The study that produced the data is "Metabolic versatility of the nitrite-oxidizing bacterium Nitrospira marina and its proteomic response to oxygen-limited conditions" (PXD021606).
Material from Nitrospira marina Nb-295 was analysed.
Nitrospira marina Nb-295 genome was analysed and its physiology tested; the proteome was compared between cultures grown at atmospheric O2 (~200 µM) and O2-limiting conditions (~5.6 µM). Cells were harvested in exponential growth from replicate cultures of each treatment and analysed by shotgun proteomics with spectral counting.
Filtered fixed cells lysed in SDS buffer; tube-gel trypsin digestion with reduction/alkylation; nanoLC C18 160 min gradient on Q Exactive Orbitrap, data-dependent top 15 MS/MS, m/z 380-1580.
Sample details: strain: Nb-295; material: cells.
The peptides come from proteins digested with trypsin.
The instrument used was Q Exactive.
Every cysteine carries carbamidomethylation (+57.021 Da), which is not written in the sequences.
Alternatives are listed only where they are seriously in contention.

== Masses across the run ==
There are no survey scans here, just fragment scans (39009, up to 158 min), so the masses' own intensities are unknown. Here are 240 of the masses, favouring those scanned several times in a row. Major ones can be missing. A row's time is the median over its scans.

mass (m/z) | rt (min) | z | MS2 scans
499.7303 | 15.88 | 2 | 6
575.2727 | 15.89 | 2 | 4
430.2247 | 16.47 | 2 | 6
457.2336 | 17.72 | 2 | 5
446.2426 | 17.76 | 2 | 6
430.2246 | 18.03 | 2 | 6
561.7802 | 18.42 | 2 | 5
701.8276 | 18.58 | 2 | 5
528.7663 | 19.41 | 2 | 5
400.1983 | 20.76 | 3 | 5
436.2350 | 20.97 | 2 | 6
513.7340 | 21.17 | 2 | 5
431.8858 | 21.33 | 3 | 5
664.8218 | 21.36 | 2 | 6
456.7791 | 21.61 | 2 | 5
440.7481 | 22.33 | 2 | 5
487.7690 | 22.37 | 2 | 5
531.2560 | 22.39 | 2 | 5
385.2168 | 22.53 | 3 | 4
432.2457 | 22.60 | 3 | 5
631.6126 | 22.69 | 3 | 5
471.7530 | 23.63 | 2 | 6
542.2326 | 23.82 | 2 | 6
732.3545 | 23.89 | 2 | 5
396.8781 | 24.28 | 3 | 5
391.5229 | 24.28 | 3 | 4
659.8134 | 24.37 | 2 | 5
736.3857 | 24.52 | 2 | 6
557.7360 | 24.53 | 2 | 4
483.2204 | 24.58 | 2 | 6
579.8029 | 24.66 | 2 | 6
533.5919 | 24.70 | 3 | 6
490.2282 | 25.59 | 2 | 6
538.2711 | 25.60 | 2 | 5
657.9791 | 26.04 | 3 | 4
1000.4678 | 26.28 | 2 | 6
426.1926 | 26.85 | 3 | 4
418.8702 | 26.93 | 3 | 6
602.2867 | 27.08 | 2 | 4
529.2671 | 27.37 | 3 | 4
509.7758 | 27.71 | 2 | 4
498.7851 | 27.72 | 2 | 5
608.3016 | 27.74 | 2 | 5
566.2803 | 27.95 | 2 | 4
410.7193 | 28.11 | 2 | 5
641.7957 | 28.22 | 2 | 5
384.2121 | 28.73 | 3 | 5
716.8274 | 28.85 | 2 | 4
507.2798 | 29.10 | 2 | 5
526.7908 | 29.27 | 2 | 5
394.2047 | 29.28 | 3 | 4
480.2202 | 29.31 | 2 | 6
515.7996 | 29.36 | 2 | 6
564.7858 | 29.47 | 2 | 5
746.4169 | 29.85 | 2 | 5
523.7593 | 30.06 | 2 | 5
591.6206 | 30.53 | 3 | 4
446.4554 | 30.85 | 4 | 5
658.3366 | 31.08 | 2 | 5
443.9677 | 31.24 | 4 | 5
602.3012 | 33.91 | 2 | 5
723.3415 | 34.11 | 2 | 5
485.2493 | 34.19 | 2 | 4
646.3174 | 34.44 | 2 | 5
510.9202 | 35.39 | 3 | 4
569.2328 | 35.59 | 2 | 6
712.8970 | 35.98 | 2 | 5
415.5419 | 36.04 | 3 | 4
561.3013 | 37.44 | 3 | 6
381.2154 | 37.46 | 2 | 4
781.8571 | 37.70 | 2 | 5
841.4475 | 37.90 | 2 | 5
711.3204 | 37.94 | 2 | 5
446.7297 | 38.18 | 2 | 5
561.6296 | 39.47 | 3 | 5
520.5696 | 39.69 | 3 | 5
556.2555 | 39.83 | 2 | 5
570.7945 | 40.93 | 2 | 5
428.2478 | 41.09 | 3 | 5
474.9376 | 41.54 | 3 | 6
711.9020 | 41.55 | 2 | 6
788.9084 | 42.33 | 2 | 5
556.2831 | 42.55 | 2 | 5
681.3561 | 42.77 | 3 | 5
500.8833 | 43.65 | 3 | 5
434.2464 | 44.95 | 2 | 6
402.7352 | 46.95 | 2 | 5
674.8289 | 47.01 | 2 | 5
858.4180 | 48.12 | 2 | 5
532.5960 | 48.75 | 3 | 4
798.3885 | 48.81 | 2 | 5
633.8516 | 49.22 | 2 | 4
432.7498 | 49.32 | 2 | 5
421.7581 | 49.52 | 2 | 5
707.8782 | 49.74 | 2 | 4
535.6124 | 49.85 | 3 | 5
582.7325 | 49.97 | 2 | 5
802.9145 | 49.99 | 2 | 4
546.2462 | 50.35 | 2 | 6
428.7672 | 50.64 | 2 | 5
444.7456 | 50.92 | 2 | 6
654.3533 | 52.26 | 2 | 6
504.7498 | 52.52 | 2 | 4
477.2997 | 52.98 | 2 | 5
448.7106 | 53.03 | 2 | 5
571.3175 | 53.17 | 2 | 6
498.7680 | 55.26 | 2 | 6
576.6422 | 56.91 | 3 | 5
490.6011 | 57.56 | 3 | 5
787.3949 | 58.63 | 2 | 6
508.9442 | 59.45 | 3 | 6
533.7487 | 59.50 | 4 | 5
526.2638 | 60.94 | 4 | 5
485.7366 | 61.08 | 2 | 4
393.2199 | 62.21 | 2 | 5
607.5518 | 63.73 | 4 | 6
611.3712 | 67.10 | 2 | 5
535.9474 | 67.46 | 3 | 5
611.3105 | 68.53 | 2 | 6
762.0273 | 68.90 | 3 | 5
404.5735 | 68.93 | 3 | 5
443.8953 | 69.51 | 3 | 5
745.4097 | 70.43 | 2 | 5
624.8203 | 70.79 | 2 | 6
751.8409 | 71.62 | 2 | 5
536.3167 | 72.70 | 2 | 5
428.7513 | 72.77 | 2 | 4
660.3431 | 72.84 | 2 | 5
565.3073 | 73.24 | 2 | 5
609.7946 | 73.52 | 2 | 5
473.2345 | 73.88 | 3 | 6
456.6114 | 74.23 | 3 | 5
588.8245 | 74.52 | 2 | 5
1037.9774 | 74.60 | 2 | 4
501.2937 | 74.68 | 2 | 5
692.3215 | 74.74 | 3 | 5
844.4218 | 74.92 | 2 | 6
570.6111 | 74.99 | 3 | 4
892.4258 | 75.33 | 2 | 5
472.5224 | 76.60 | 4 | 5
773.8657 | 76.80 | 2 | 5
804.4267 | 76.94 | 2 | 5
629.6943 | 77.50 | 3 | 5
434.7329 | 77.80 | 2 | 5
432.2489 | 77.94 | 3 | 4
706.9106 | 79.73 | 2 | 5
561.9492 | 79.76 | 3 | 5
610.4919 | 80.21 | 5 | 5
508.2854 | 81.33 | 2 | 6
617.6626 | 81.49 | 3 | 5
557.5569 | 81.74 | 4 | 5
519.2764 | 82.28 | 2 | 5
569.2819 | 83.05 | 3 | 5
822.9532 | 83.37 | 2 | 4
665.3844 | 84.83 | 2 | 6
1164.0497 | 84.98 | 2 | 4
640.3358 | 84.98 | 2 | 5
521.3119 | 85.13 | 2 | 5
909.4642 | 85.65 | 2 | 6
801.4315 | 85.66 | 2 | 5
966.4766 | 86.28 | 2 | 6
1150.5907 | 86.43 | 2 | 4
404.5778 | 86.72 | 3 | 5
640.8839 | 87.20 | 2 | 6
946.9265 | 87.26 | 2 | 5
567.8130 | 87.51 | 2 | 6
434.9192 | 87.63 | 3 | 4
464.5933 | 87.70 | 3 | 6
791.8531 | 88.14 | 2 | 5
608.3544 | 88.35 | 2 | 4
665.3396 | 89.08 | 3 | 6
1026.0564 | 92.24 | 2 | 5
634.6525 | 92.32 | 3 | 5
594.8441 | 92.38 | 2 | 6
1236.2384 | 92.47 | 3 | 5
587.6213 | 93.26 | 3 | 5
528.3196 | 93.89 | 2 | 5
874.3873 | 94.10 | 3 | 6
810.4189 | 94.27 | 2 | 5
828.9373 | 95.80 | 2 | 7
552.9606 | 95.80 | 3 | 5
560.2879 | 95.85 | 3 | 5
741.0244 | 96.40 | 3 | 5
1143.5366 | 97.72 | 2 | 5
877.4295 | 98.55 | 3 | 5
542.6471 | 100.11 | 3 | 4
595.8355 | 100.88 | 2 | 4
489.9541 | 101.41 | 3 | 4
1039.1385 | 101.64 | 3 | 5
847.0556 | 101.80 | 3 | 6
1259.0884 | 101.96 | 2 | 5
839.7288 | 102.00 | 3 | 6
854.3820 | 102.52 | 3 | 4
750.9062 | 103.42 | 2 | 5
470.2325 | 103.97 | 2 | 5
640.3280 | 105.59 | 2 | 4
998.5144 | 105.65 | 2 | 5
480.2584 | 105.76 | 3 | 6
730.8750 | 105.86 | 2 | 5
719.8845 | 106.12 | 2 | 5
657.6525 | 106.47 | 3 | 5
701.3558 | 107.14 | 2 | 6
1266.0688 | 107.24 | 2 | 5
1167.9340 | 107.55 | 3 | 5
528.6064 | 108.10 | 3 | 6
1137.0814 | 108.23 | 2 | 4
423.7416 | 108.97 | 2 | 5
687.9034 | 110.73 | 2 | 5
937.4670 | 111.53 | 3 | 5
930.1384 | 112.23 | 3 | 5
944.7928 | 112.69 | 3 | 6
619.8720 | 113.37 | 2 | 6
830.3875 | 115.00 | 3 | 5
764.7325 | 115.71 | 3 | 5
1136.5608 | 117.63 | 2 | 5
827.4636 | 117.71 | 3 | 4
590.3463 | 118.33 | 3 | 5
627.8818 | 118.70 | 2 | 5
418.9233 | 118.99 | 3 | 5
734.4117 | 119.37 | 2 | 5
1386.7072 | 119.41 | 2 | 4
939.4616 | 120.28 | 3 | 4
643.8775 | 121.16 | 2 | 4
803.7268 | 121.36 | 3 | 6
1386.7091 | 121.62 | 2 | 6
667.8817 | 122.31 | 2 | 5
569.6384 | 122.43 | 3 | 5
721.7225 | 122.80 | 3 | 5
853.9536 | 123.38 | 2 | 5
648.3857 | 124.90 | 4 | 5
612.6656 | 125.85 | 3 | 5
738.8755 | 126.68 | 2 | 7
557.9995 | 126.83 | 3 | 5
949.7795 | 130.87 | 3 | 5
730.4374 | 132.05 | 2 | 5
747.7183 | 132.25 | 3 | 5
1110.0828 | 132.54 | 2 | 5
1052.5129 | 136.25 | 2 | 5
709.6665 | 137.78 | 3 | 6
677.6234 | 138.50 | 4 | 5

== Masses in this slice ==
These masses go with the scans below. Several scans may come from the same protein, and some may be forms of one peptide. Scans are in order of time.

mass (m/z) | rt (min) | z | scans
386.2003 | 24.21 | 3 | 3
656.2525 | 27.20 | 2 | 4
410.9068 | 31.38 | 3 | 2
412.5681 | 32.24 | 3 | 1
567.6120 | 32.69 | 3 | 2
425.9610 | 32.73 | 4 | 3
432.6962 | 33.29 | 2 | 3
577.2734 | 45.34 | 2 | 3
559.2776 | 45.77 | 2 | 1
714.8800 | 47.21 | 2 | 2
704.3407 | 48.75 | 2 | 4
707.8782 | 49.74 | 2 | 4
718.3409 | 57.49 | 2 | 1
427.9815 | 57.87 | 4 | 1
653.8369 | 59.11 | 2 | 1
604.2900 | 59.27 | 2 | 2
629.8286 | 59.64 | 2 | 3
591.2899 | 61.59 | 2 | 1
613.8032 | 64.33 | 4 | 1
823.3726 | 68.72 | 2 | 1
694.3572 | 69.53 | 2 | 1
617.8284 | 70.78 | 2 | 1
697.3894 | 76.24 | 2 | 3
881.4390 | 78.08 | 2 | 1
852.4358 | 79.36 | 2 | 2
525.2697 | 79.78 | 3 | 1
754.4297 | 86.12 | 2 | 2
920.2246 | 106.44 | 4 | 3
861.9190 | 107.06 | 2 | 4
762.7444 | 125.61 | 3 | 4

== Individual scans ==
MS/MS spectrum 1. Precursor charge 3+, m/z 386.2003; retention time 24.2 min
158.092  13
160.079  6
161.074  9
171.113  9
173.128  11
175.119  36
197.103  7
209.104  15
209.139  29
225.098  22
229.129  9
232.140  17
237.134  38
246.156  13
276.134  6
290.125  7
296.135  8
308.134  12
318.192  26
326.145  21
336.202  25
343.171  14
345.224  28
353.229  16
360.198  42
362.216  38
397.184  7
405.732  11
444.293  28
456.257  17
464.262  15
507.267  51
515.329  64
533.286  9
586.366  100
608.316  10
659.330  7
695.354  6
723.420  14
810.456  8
Fragment matches:
175.119  y(1)
246.156  y(2)
345.224  y(3)
444.293  y(4)
515.329  y(5)
586.366  y(6)
723.420  y(7)
362.216  y(7)++
810.456  y(8)
405.732  y(8)++
456.257  y(9)++
158.092  y(1)-NH3
229.129  y(2)-NH3
171.113  internal AV
197.103  internal SH-CO
209.104  internal HA
225.098  internal SH
296.135  internal SHA
308.134  internal TSH-H2O
326.145  internal TSH
397.184  internal TSHA
First choice: GGMTSHAAVVAR
Match confidence: 99%
Could also be: none in contention

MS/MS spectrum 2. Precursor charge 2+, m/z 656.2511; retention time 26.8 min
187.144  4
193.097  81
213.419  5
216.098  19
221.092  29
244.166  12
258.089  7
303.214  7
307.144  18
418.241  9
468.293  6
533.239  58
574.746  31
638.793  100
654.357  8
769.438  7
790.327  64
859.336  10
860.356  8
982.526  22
Fragment matches:
307.144  y(2)
533.239  y(4)
790.327  y(6)
221.092  b(2)
193.097  a(2)
258.089  internal PC
First choice: GYEGDPCPECK
Match confidence: 90%
Could also be: none in contention

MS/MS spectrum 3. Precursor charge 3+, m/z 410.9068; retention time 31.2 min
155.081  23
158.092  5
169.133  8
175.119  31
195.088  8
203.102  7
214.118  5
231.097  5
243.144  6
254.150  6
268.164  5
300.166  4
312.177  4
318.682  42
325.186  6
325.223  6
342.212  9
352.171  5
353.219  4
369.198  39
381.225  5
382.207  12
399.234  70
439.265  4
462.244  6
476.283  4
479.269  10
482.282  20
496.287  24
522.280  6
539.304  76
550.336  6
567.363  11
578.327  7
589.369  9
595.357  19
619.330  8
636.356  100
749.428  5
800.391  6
Fragment matches:
175.119  y(1)
312.177  y(2)
369.198  y(3)
482.282  y(4)
539.304  y(5)
636.356  y(6)
318.682  y(6)++
243.144  b(2)
342.212  b(3)
399.234  b(4)
496.287  b(5)
595.357  b(6)
749.428  b(8)
158.092  y(1)-NH3
352.171  y(3)-NH3
522.280  y(5)-NH3
619.330  y(6)-NH3
325.186  b(3)-NH3
381.225  b(4)-H2O
382.207  b(4)-NH3
578.327  b(6)-NH3
567.363  a(6)
155.081  internal GP
195.088  internal GH
214.118  internal NV
254.150  internal VGP
268.164  internal PGI
353.219  internal VGPV
462.244  internal PGIGH
First choice: KNVGPVPGIGHR
Match confidence: 99%
Could also be: none in contention

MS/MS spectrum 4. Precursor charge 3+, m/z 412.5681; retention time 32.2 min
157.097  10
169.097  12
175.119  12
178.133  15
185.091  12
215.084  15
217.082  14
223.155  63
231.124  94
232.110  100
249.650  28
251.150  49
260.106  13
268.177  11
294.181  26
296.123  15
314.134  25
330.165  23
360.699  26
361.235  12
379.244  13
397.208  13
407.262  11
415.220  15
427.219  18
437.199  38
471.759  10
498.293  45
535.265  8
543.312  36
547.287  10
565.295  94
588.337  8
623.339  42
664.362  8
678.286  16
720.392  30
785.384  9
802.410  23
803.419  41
Fragment matches:
294.181  y(2)
407.262  y(3)
623.339  y(5)
720.392  y(6)
360.699  y(6)++
251.150  b(2)
379.244  b(3)
415.220  b(7)++
471.759  b(8)++
361.235  b(3)-H2O
498.293  b(4)-H2O
249.650  b(4)-H2O++
223.155  a(2)
296.123  internal PSE-H2O
314.134  internal PSE
330.165  internal SEL
427.219  internal PSEL
First choice: HIKHPSELFK
Match confidence: 99%
Could also be: none in contention

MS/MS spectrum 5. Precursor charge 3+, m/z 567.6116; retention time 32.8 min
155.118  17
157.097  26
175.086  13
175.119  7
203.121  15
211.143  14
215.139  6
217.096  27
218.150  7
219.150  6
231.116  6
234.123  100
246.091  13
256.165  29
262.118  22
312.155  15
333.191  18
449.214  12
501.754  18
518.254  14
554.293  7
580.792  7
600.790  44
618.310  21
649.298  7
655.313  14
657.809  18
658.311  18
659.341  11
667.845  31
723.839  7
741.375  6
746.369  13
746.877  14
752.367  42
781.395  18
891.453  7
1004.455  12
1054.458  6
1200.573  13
Fragment matches:
518.254  y(6)
655.313  y(7)
752.367  y(8)
1004.455  y(10)
1200.573  y(12)
600.790  y(12)++
657.809  y(13)++
157.097  b(2)
256.165  b(3)
312.155  internal PVD
449.214  internal PVDH
658.311  y(13)++ isotope
First choice: GVVMNPVDHPHGGGE(me)GK
Match confidence: 45%
Could also be: GVVMNPVDHPHGGGEGK(me) (confidence 30%)
The site of the modification is ambiguous.

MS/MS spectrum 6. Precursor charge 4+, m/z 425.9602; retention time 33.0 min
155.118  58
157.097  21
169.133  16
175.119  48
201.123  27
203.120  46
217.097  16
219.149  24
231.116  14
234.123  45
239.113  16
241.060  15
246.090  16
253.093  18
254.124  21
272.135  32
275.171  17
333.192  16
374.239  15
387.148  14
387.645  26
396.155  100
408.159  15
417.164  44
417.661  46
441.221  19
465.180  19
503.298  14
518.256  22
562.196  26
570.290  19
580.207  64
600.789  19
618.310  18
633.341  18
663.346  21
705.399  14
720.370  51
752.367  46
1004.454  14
Fragment matches:
518.256  y(6)
752.367  y(8)
1004.454  y(10)
600.789  y(12)++
157.097  b(2)
First choice: GVVMNPVDHPHGGGE(me)GK
Match confidence: 30%
Could also be: none in contention

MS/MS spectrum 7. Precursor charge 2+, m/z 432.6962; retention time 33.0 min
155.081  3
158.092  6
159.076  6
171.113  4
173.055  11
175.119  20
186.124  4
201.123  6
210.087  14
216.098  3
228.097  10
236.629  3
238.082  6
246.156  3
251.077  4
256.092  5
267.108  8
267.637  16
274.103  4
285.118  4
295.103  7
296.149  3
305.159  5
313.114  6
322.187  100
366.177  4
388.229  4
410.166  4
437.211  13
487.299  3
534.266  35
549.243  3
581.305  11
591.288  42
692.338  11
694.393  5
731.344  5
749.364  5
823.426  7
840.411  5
Fragment matches:
175.119  y(1)
322.187  y(2)
437.211  y(3)
534.266  y(4)
267.637  y(4)++
591.288  y(5)
296.149  y(5)++
692.338  y(6)
173.055  b(2)
274.103  b(3)
158.092  y(1)-NH3
305.159  y(2)-NH3
731.344  y(7)-H2O
366.177  y(7)-H2O++
256.092  b(3)-H2O
313.114  b(4)-H2O
410.166  b(5)-H2O
155.081  internal GP
159.076  internal GT
216.098  internal GTG
First choice: N(deam)GTGPDFR
Match confidence: 99%
Could also be: none in contention

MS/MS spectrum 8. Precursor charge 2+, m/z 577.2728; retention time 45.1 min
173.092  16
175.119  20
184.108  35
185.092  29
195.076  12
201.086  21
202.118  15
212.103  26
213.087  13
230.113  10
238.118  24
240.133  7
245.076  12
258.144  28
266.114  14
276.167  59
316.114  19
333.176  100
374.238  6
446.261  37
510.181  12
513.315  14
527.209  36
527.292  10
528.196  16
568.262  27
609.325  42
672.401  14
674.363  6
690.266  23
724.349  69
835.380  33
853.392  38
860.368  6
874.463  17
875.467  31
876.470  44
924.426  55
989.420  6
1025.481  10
Fragment matches:
333.176  y(3)
446.261  y(4)
609.325  y(5)
724.349  y(6)
853.392  y(7)
924.426  y(8)
1025.481  y(9)
230.113  b(2)
258.144  y(2)-H2O
835.380  y(7)-H2O
212.103  b(2)-H2O
213.087  b(2)-NH3
527.209  b(5)-H2O
528.196  b(5)-NH3
690.266  b(6)-H2O
860.368  b(8)-H2O
989.420  b(9)-H2O
202.118  a(2)
568.262  precursor-H2O++
173.092  internal TA
201.086  internal AE
245.076  internal ED
316.114  internal AED
First choice: QTAEDYLGEK
Match confidence: 99%
Could also be: none in contention

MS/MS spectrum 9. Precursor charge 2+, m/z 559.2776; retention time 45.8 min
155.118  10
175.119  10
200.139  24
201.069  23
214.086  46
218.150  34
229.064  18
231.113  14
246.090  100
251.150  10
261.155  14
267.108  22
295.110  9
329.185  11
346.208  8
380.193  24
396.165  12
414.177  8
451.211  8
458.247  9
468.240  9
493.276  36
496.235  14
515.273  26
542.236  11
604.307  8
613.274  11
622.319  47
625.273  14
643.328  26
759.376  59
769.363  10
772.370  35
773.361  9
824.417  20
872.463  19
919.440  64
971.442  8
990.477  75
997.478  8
Fragment matches: no ion series assigned
First choice: no peptide assigned

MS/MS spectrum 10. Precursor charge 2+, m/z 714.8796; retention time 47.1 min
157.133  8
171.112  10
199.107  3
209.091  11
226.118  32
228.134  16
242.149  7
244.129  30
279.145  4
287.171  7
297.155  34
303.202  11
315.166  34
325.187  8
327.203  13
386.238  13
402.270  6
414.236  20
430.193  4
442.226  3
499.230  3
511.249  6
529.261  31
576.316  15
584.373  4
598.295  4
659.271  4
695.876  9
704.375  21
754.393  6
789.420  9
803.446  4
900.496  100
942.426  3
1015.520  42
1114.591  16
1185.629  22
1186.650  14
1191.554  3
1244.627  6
Fragment matches:
576.316  y(5)
704.375  y(7)
803.446  y(8)
900.496  y(9)
1015.520  y(10)
1114.591  y(11)
1185.629  y(12)
244.129  b(2)
315.166  b(3)
414.236  b(4)
529.261  b(5)
226.118  b(2)-H2O
297.155  b(3)-H2O
511.249  b(5)-H2O
287.171  a(3)
386.238  a(4)
171.112  internal AV
228.134  internal VGA
325.187  internal PVGA
First choice: DKAVDPVGACVGIK
Match confidence: 99%
Could also be: none in contention

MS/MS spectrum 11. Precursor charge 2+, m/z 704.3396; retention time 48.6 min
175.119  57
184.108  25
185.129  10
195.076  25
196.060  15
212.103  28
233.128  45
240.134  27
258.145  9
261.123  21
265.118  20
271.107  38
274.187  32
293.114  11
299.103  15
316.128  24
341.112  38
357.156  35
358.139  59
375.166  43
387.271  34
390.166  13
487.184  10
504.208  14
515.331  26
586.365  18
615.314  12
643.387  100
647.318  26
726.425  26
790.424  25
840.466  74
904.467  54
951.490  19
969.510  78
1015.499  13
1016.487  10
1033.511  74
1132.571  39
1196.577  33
Fragment matches:
175.119  y(1)
274.187  y(2)
387.271  y(3)
515.331  y(4)
586.365  y(5)
643.387  y(6)
790.424  y(7)
904.467  y(8)
1033.511  y(9)
1196.577  y(10)
647.318  y(11)++
212.103  b(2)
375.166  b(3)
504.208  b(4)
726.425  y(7)-CH4SO
840.466  y(8)-CH4SO
969.510  y(9)-CH4SO
1015.499  y(9)-H2O
1016.487  y(9)-NH3
1132.571  y(10)-CH4SO
615.314  y(11)-CH4SO++
195.076  b(2)-NH3
357.156  b(3)-H2O
358.139  b(3)-NH3
487.184  b(4)-NH3
184.108  a(2)
233.128  internal PY-CO
261.123  internal PY
265.118  internal YE-CO
293.114  internal YE
390.166  internal PYE
First choice: NPYENM(ox)GAQLVR
Match confidence: 99%
Could also be: none in contention

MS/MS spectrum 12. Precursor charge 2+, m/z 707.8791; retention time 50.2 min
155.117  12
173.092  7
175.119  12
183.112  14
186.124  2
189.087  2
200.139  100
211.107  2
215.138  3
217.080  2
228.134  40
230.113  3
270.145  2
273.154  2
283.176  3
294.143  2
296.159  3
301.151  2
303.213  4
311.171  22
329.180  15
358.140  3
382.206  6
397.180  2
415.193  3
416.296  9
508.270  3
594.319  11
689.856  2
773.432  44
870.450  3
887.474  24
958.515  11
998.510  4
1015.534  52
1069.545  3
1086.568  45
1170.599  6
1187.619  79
Fragment matches:
175.119  y(1)
303.213  y(2)
416.296  y(3)
773.432  y(6)
887.474  y(7)
958.515  y(8)
1015.534  y(9)
508.270  y(9)++
1086.568  y(10)
1187.619  y(11)
594.319  y(11)++
228.134  b(2)
329.180  b(3)
870.450  y(7)-NH3
998.510  y(9)-NH3
1069.545  y(10)-NH3
1170.599  y(11)-NH3
211.107  b(2)-NH3
311.171  b(3)-H2O
382.206  b(4)-H2O
200.139  a(2)
173.092  internal TA
215.138  internal IT
230.113  internal TAG
301.151  internal TAGA
358.140  internal PME
First choice: NITAGANPMEIKR
Match confidence: 99%
Could also be: none in contention

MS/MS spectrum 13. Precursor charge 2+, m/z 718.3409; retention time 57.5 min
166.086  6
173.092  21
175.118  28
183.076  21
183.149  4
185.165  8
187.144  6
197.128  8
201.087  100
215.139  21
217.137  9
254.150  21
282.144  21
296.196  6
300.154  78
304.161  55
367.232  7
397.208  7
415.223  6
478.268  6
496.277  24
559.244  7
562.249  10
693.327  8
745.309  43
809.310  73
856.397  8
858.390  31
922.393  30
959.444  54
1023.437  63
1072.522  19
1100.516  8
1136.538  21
Fragment matches:
175.118  y(1)
304.161  y(2)
809.310  y(7)
922.393  y(8)
1023.437  y(9)
201.087  b(2)
300.154  b(3)
559.244  y(5)-CH4SO
745.309  y(7)-CH4SO
858.390  y(8)-CH4SO
959.444  y(9)-CH4SO
1072.522  y(10)-CH4SO
183.076  b(2)-H2O
282.144  b(3)-H2O
496.277  b(5)-H2O
173.092  a(2)
187.144  internal IT-CO
197.128  internal IT-H2O
215.139  internal IT
First choice: EAVITLGEM(ox)GDER
Match confidence: 99%
Could also be: none in contention

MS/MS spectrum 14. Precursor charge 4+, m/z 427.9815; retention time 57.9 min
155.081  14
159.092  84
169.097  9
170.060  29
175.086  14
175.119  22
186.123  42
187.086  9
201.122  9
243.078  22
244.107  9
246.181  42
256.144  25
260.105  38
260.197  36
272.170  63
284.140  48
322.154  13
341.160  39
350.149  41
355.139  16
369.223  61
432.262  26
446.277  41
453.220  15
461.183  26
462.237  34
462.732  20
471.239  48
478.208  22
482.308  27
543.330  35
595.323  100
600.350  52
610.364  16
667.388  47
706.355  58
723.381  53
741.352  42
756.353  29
Fragment matches:
260.197  y(2)
446.277  y(3)
543.330  y(4)
272.170  y(4)++
600.350  y(5)
186.123  b(2)
741.352  b(7)
471.239  b(9)++
169.097  b(2)-NH3
462.237  b(9)-H2O++
341.160  internal GPW
159.092  immonium W
First choice: GKTTTDHISPAGPWLK
Match confidence: 90%
Could also be: none in contention

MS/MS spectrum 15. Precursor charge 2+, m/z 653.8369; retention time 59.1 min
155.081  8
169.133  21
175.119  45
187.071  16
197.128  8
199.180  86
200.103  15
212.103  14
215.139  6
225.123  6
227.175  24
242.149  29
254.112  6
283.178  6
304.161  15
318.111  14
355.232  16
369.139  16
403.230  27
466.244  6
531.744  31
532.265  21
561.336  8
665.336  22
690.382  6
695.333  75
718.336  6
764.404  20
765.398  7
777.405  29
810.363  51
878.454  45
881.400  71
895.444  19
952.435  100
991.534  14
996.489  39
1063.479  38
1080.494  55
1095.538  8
Fragment matches: no ion series assigned
First choice: no confident match

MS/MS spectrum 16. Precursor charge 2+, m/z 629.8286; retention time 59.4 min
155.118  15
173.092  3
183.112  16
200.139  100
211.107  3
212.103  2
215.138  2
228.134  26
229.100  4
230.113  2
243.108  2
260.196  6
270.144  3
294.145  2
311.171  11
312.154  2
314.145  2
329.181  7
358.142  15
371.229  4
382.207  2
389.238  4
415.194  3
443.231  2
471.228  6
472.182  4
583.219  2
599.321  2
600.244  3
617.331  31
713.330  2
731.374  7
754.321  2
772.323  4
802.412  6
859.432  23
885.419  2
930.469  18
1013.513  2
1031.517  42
Compared with scan 12, this peptide measures about 156.10 Da lighter. Shared peaks include that scan's b(2) and b(3). Moved by the same mass: that scan's y(3) to 260.196 (y(2) here), y(6) to 617.331 (y(5) here), y(7) to 731.374 (y(6) here), y(8) to 802.412 (y(7) here), y(9) to 859.432 (y(8) here).
Fragment matches:
260.196  y(2)
389.238  y(3)
617.331  y(5)
731.374  y(6)
802.412  y(7)
859.432  y(8)
930.469  y(9)
1031.517  y(10)
228.134  b(2)
329.181  b(3)
371.229  y(3)-H2O
599.321  y(5)-H2O
1013.513  y(10)-H2O
211.107  b(2)-NH3
311.171  b(3)-H2O
312.154  b(3)-NH3
382.207  b(4)-H2O
200.139  a(2)
173.092  internal TA
212.103  internal NP
215.138  internal IT
229.100  internal PM
230.113  internal TAG
243.108  internal GAN
314.145  internal AGAN
358.142  internal PME
471.228  internal PMEI
472.182  internal NPME
First choice: NITAGANPMEIK
Match confidence: 99%
Could also be: none in contention

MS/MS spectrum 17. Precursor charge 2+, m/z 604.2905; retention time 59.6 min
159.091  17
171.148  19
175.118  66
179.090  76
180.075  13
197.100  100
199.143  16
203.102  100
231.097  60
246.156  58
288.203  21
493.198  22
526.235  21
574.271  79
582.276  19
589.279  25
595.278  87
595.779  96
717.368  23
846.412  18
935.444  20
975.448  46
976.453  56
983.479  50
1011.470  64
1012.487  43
Fragment matches: no ion series assigned
First choice: not identified

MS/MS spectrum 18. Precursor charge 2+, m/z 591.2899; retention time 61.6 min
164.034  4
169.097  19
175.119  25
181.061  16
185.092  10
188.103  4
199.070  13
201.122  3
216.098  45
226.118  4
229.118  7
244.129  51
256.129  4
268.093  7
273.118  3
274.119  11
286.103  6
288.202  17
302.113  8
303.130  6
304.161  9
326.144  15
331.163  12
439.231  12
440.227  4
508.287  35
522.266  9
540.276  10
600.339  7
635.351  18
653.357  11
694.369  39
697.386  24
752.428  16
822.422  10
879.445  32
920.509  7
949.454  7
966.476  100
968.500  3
Fragment matches:
175.119  y(1)
288.202  y(2)
508.287  y(4)
694.369  y(5)
822.422  y(6)
879.445  y(7)
440.227  y(7)++
966.476  y(8)
216.098  b(2)
303.130  b(3)
949.454  y(8)-NH3
199.070  b(2)-NH3
286.103  b(3)-NH3
188.103  a(2)
273.118  internal QSG
First choice: SQSGQWGYLR
Match confidence: 99%
Could also be: none in contention

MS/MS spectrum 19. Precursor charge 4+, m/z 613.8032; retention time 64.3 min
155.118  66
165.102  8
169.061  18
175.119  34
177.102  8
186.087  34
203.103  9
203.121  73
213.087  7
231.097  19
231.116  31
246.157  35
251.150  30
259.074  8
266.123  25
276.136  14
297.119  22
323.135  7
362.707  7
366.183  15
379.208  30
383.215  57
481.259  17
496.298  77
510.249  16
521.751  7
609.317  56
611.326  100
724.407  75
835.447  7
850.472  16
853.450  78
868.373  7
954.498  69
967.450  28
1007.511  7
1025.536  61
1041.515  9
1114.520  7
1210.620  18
Fragment matches:
175.119  y(1)
246.157  y(2)
383.215  y(3)
496.298  y(4)
611.326  y(5)
724.407  y(6)
362.707  y(6)++
853.450  y(7)
954.498  y(8)
1025.536  y(9)
1210.620  y(11)
231.116  b(2)
481.259  b(4)
609.317  b(5)
967.450  b(9)
1114.520  b(10)
835.447  y(7)-H2O
203.121  a(2)
186.087  internal QG
203.103  internal TE-CO
213.087  internal TE-H2O
231.097  internal TE
251.150  internal IH
266.123  internal HQ
276.136  internal FQ
379.208  internal IHQ
510.249  internal MIHQ
First choice: VMIHQPM(ox)GGFQGQATEIDIHAR
Match confidence: 98%
Could also be: none in contention

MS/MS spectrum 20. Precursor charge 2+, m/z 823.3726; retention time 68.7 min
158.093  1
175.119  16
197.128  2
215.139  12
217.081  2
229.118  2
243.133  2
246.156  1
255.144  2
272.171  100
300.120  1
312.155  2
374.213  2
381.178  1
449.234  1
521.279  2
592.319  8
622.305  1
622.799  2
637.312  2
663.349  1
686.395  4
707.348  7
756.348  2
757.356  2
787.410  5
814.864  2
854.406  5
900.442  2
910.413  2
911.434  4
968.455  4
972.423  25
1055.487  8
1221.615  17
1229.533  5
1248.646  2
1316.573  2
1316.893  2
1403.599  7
Fragment matches:
175.119  y(1)
246.156  y(2)
374.213  y(3)
521.279  y(4)
592.319  y(5)
1229.533  y(10)
1316.573  y(11)
1403.599  y(12)
243.133  b(2)
158.093  y(1)-NH3
312.155  b(3)-H2O
215.139  a(2)
First choice: EISSCSNFEAFQAR
Match confidence: 98%
Could also be: none in contention

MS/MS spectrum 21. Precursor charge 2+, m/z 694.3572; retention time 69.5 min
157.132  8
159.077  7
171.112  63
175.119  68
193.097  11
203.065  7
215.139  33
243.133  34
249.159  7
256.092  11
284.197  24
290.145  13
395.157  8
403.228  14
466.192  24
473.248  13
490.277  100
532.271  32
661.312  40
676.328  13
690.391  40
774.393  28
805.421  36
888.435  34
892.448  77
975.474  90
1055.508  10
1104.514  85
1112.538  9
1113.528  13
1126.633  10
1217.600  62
Fragment matches:
175.119  y(1)
290.145  y(2)
403.228  y(3)
532.271  y(4)
661.312  y(5)
774.393  y(6)
888.435  y(7)
975.474  y(8)
1104.514  y(9)
1217.600  y(10)
171.112  b(2)
284.197  b(3)
215.139  internal LE-CO
243.133  internal LE
First choice: AVLESNLEEIDR
Match confidence: 99%
Could also be: none in contention

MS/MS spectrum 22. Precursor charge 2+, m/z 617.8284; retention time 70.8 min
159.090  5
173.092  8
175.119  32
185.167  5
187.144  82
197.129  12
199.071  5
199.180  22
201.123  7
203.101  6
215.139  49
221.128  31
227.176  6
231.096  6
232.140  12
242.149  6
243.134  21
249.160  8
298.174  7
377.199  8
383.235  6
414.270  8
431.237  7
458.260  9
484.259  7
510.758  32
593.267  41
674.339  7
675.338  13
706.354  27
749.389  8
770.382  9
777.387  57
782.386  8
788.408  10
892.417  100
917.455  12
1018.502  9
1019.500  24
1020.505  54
Fragment matches:
175.119  y(1)
377.199  y(3)
593.267  y(5)
706.354  y(6)
777.387  y(7)
892.417  y(8)
1020.505  y(9)
510.758  y(9)++
215.139  b(2)
458.260  b(4)
197.129  b(2)-H2O
187.144  a(2)
201.123  internal IS
First choice: TLKDAISEAMR
Match confidence: 99%
Could also be: none in contention

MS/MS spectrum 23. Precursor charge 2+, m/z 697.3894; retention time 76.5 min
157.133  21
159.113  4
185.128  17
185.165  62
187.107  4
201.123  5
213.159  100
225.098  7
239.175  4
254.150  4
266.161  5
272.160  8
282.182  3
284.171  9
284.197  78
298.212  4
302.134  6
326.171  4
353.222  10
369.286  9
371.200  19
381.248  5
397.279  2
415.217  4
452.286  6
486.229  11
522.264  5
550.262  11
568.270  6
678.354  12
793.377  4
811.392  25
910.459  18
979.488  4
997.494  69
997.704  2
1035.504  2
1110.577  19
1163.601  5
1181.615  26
Fragment matches: no ion series assigned
First choice: no peptide assigned

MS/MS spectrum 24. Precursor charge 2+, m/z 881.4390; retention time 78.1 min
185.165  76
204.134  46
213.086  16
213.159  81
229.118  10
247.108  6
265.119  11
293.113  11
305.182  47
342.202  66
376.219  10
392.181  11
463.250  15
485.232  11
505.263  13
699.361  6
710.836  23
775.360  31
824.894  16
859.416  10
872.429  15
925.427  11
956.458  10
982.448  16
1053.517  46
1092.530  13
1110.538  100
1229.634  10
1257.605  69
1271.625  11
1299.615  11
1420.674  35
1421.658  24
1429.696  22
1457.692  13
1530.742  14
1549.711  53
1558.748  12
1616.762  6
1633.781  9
Fragment matches:
204.134  y(2)
305.182  y(3)
376.219  y(4)
463.250  y(5)
956.458  y(10)
1053.517  y(11)
1110.538  y(12)
1257.605  y(13)
1420.674  y(14)
710.836  y(14)++
1549.711  y(15)
775.360  y(15)++
824.894  y(16)++
213.159  b(2)
342.202  b(3)
505.263  b(4)
1299.615  b(12)
1457.692  b(14)
1558.748  b(15)
1092.530  y(12)-H2O
185.165  a(2)
1271.625  a(12)
1429.696  a(14)
1530.742  a(15)
872.429  precursor-H2O++
229.118  internal VE
265.119  internal EY-CO
293.113  internal EY
392.181  internal VEY
First choice: IVEYFGPGAETISATGK and a sodium ion in place of a proton (+21.982 Da), position not fixed by the fragments
Match confidence: 90%
Could also be: none in contention

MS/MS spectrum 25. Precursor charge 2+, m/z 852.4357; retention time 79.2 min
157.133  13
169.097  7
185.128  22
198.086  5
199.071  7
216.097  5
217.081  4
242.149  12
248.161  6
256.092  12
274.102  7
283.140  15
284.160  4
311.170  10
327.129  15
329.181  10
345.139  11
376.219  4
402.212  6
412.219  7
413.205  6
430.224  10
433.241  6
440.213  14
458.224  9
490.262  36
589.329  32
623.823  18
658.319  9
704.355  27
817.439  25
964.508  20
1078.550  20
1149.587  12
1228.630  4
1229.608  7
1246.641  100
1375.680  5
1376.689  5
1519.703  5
Fragment matches:
248.161  y(2)
376.219  y(4)
433.241  y(5)
490.262  y(6)
589.329  y(7)
704.355  y(8)
817.439  y(9)
964.508  y(10)
1078.550  y(11)
1149.587  y(12)
1246.641  y(13)
623.823  y(13)++
1375.680  y(14)
185.128  b(2)
242.149  b(3)
329.181  b(4)
458.224  b(5)
1228.630  y(13)-H2O
1229.608  y(13)-NH3
311.170  b(4)-H2O
440.213  b(5)-H2O
157.133  a(2)
169.097  internal PA
198.086  internal AGS-H2O
199.071  internal SE-H2O
216.097  internal AGS
217.081  internal SE
256.092  internal GSE-H2O
274.102  internal GSE
283.140  internal PAN
345.139  internal AGSE
658.319  internal PANFLD
1376.689  y(14) isotope
First choice: LAGSEPANFLDVGGGATK
Match confidence: 99%
Could also be: none in contention

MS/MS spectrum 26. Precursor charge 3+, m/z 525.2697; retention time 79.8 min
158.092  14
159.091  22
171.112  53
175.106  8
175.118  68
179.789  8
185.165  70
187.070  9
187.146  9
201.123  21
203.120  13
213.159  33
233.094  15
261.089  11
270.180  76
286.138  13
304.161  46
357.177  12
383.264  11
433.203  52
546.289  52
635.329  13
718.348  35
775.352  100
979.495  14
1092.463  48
Fragment matches:
175.118  y(1)
304.161  y(2)
433.203  y(3)
546.289  y(4)
775.352  y(7)
1092.463  y(10)
171.112  b(2)
270.180  b(3)
383.264  b(4)
158.092  y(1)-NH3
185.165  internal VI-CO
187.070  internal GE
213.159  internal VI
233.094  internal EM-CO
261.089  internal EM
286.138  internal VGE
First choice: AVVIVGEMGGDLEER
Match confidence: 99%
Could also be: none in contention

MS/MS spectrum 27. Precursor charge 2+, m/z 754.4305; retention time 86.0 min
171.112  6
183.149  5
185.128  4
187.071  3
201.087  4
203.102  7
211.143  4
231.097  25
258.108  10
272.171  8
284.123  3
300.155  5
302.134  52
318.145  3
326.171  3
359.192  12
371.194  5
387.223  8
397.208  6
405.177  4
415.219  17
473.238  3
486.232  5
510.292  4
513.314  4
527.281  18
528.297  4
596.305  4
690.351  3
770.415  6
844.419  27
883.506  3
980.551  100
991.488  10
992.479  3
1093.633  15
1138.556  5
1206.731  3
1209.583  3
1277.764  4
Fragment matches:
272.171  y(2)
513.314  y(4)
770.415  y(6)
883.506  y(7)
980.551  y(8)
1093.633  y(9)
1277.764  y(11)
231.097  b(2)
302.134  b(3)
415.219  b(4)
528.297  b(5)
284.123  b(3)-H2O
397.208  b(4)-H2O
510.292  b(5)-H2O
203.102  a(2)
387.223  a(4)
183.149  internal LP-CO
185.128  internal AI
201.087  internal EA
211.143  internal LP
258.108  internal QE
371.194  internal IQE
596.305  internal PIQEQ
First choice: TEAILPIQEQIPR
Match confidence: 99%
Could also be: none in contention

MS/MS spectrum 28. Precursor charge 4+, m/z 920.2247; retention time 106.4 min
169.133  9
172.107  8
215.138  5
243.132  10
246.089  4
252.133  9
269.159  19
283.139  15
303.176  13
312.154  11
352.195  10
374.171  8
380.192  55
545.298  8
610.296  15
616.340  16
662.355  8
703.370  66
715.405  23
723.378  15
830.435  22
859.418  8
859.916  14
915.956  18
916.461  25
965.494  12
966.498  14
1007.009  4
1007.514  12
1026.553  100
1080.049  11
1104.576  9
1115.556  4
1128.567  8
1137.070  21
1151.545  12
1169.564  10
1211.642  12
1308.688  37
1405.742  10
Fragment matches:
1211.642  y(12)
1405.742  y(14)
243.132  b(2)
1169.564  b(10)
859.418  b(15)++
915.956  b(16)++
965.494  b(17)++
1080.049  b(20)++
1137.070  b(21)++
1151.545  b(10)-H2O
1007.009  b(18)-H2O++
1007.514  b(18)-NH3++
1128.567  b(21)-NH3++
215.138  a(2)
252.133  internal PPG
283.139  internal PGQ
380.192  internal PPGQ
859.916  b(15)++ isotope
916.461  b(16)++ isotope
First choice: ELM(ox)VQ(deam)VHDTVPHTVNIVTAGNPPGQPIEVALEAGK
Match confidence: 45%
Could also be: ELM(ox)VQVHDTVPHTVN(deam)IVTAGNPPGQPIEVALEAGK (confidence 10%)
The site of the modification is ambiguous.

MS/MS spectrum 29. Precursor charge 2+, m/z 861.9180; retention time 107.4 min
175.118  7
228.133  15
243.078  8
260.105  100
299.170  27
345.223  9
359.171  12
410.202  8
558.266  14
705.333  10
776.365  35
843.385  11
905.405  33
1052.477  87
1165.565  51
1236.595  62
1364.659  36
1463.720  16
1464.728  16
Fragment matches:
1052.477  y(9)
1165.565  y(10)
1236.595  y(11)
1463.720  y(13)
260.105  b(2)
243.078  b(2)-NH3
1464.728  y(13) isotope
First choice: MQARAIM(ox)E(me)AACELAK
Match confidence: 10%
Could also be: MQARAIM(ox)EAACE(me)LAK (confidence 10%)
The site of the modification is ambiguous.

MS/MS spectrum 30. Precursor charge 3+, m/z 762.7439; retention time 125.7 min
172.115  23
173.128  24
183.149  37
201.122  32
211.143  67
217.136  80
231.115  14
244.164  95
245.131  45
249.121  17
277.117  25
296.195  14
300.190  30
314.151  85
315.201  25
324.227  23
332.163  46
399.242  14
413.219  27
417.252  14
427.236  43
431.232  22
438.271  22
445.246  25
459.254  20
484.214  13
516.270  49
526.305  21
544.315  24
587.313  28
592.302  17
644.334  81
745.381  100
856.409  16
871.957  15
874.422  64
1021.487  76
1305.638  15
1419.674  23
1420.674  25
Fragment matches:
244.164  y(2)
315.201  y(3)
459.254  y(5)
516.270  y(6)
587.313  y(7)
644.334  y(8)
745.381  y(9)
874.422  y(10)
1021.487  y(11)
1305.638  y(15)
1419.674  y(16)
871.957  y(19)++
245.131  b(2)
332.163  b(3)
445.246  b(4)
544.315  b(5)
856.409  y(10)-H2O
314.151  b(3)-H2O
427.236  b(4)-H2O
526.305  b(5)-H2O
217.136  a(2)
417.252  a(4)
173.128  internal LS-CO
183.149  internal PL-CO
201.122  internal LS
211.143  internal PL
249.121  internal FE-CO
277.117  internal FE
300.190  internal SIV
324.227  internal PLL
438.271  internal PLLN
1420.674  y(16) isotope
First choice: MLSIVPLLNGGGLFETGAGGSAPK
Match confidence: 99%
Could also be: none in contention

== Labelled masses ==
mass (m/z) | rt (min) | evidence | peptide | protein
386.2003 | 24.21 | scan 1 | GGMTSHAAVVAR | ppdK
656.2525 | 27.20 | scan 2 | GYEGDPCPECK | nrdJ
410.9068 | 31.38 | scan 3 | KNVGPVPGIGHR | aclA
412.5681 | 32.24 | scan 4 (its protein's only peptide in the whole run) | HIKHPSELFK | rpsA (rests on one peptide)
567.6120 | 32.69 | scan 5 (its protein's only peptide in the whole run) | GVVMNPVDHPHGGGE(me)GK (only a guess) | rplB, if the peptide is right (rests on one peptide)
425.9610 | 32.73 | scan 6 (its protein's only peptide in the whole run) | GVVMNPVDHPHGGGE(me)GK (only a guess) | rplB, if the peptide is right (rests on one peptide)
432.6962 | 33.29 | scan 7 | N(deam)GTGPDFR | Plastocyanin-like domain-containing protein (A0A0K2GHG0)
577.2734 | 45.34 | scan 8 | QTAEDYLGEK | dnaK
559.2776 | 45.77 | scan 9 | unassigned | -
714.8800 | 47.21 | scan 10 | DKAVDPVGACVGIK | a variant or close relative of nusA
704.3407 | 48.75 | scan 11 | NPYENM(ox)GAQLVR | groEL
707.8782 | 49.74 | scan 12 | NITAGANPMEIKR | groEL
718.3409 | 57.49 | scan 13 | EAVITLGEM(ox)GDER | HEAT repeat domain-containing protein (A0A0K2G9J4)
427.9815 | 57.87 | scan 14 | GKTTTDHISPAGPWLK | acnA
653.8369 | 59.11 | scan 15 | unassigned | -
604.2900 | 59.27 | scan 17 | unassigned | -
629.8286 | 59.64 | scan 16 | NITAGANPMEIK | groEL
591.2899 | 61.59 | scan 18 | SQSGQWGYLR | Plastocyanin-like domain-containing protein (A0A0K2GHG0)
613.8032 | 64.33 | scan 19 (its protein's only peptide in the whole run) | VMIHQPM(ox)GGFQGQATEIDIHAR | clpP (rests on one peptide)
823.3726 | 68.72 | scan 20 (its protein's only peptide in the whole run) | EISSCSNFEAFQAR | serS (rests on one peptide)
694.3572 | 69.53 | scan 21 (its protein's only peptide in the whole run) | AVLESNLEEIDR | histidine kinase (A0ABN7KTW9) (rests on one peptide)
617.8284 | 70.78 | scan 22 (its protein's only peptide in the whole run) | TLKDAISEAMR | trpB (rests on one peptide)
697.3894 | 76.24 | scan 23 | unassigned | -
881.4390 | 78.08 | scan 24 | IVEYFGPGAETISATGK and a sodium ion in place of a proton (+21.982 Da), position not fixed by the fragments | acnA
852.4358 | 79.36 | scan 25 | LAGSEPANFLDVGGGATK | sucC
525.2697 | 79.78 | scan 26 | AVVIVGEMGGDLEER | aclA
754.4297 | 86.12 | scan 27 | TEAILPIQEQIPR | nusA
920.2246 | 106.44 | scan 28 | ELM(ox)VQ(deam)VHDTVPHTVNIVTAGNPPGQPIEVALEAGK (only a guess) | Plastocyanin-like domain-containing protein (A0A0K2GHG0), if the peptide is right
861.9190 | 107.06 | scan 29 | MQARAIM(ox)E(me)AACELAK (only a guess) | ppdK, if the peptide is right
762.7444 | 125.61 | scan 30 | MLSIVPLLNGGGLFETGAGGSAPK | idh

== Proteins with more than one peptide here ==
- Scans 3 and 26: 2 peptides of ATP citrate lyase, alpha subunit (aclA, A0A0K2G940, Nitrospira moscoviensis). These scans cover residues 225-239 and 480-491 of its 606 residues.
- Scans 7 and 18: 2 peptides of Plastocyanin-like domain-containing protein (NITMOv2_3660, A0A0K2GHG0, Nitrospira moscoviensis). These scans cover residues 329-336 and 1569-1578 of its 1614 residues. Scan 28 may belong here too.
- Scans 10 and 27: 2 peptides of Transcription termination/antitermination protein NusA (nusA, A0A0K2GIS2, Nitrospira moscoviensis) or of its close relatives.
- Scans 11, 12 and 16: 3 peptides of Chaperonin GroEL (groEL, A0A0K2G9S5, Nitrospira moscoviensis). These scans cover residues 63-74 and 105-117 of its 545 residues.
- Scans 14 and 24: 2 peptides of Aconitate hydratase A (acnA, A0A0K2G845, Nitrospira moscoviensis). These scans cover residues 229-245 and 561-576 of its 748 residues.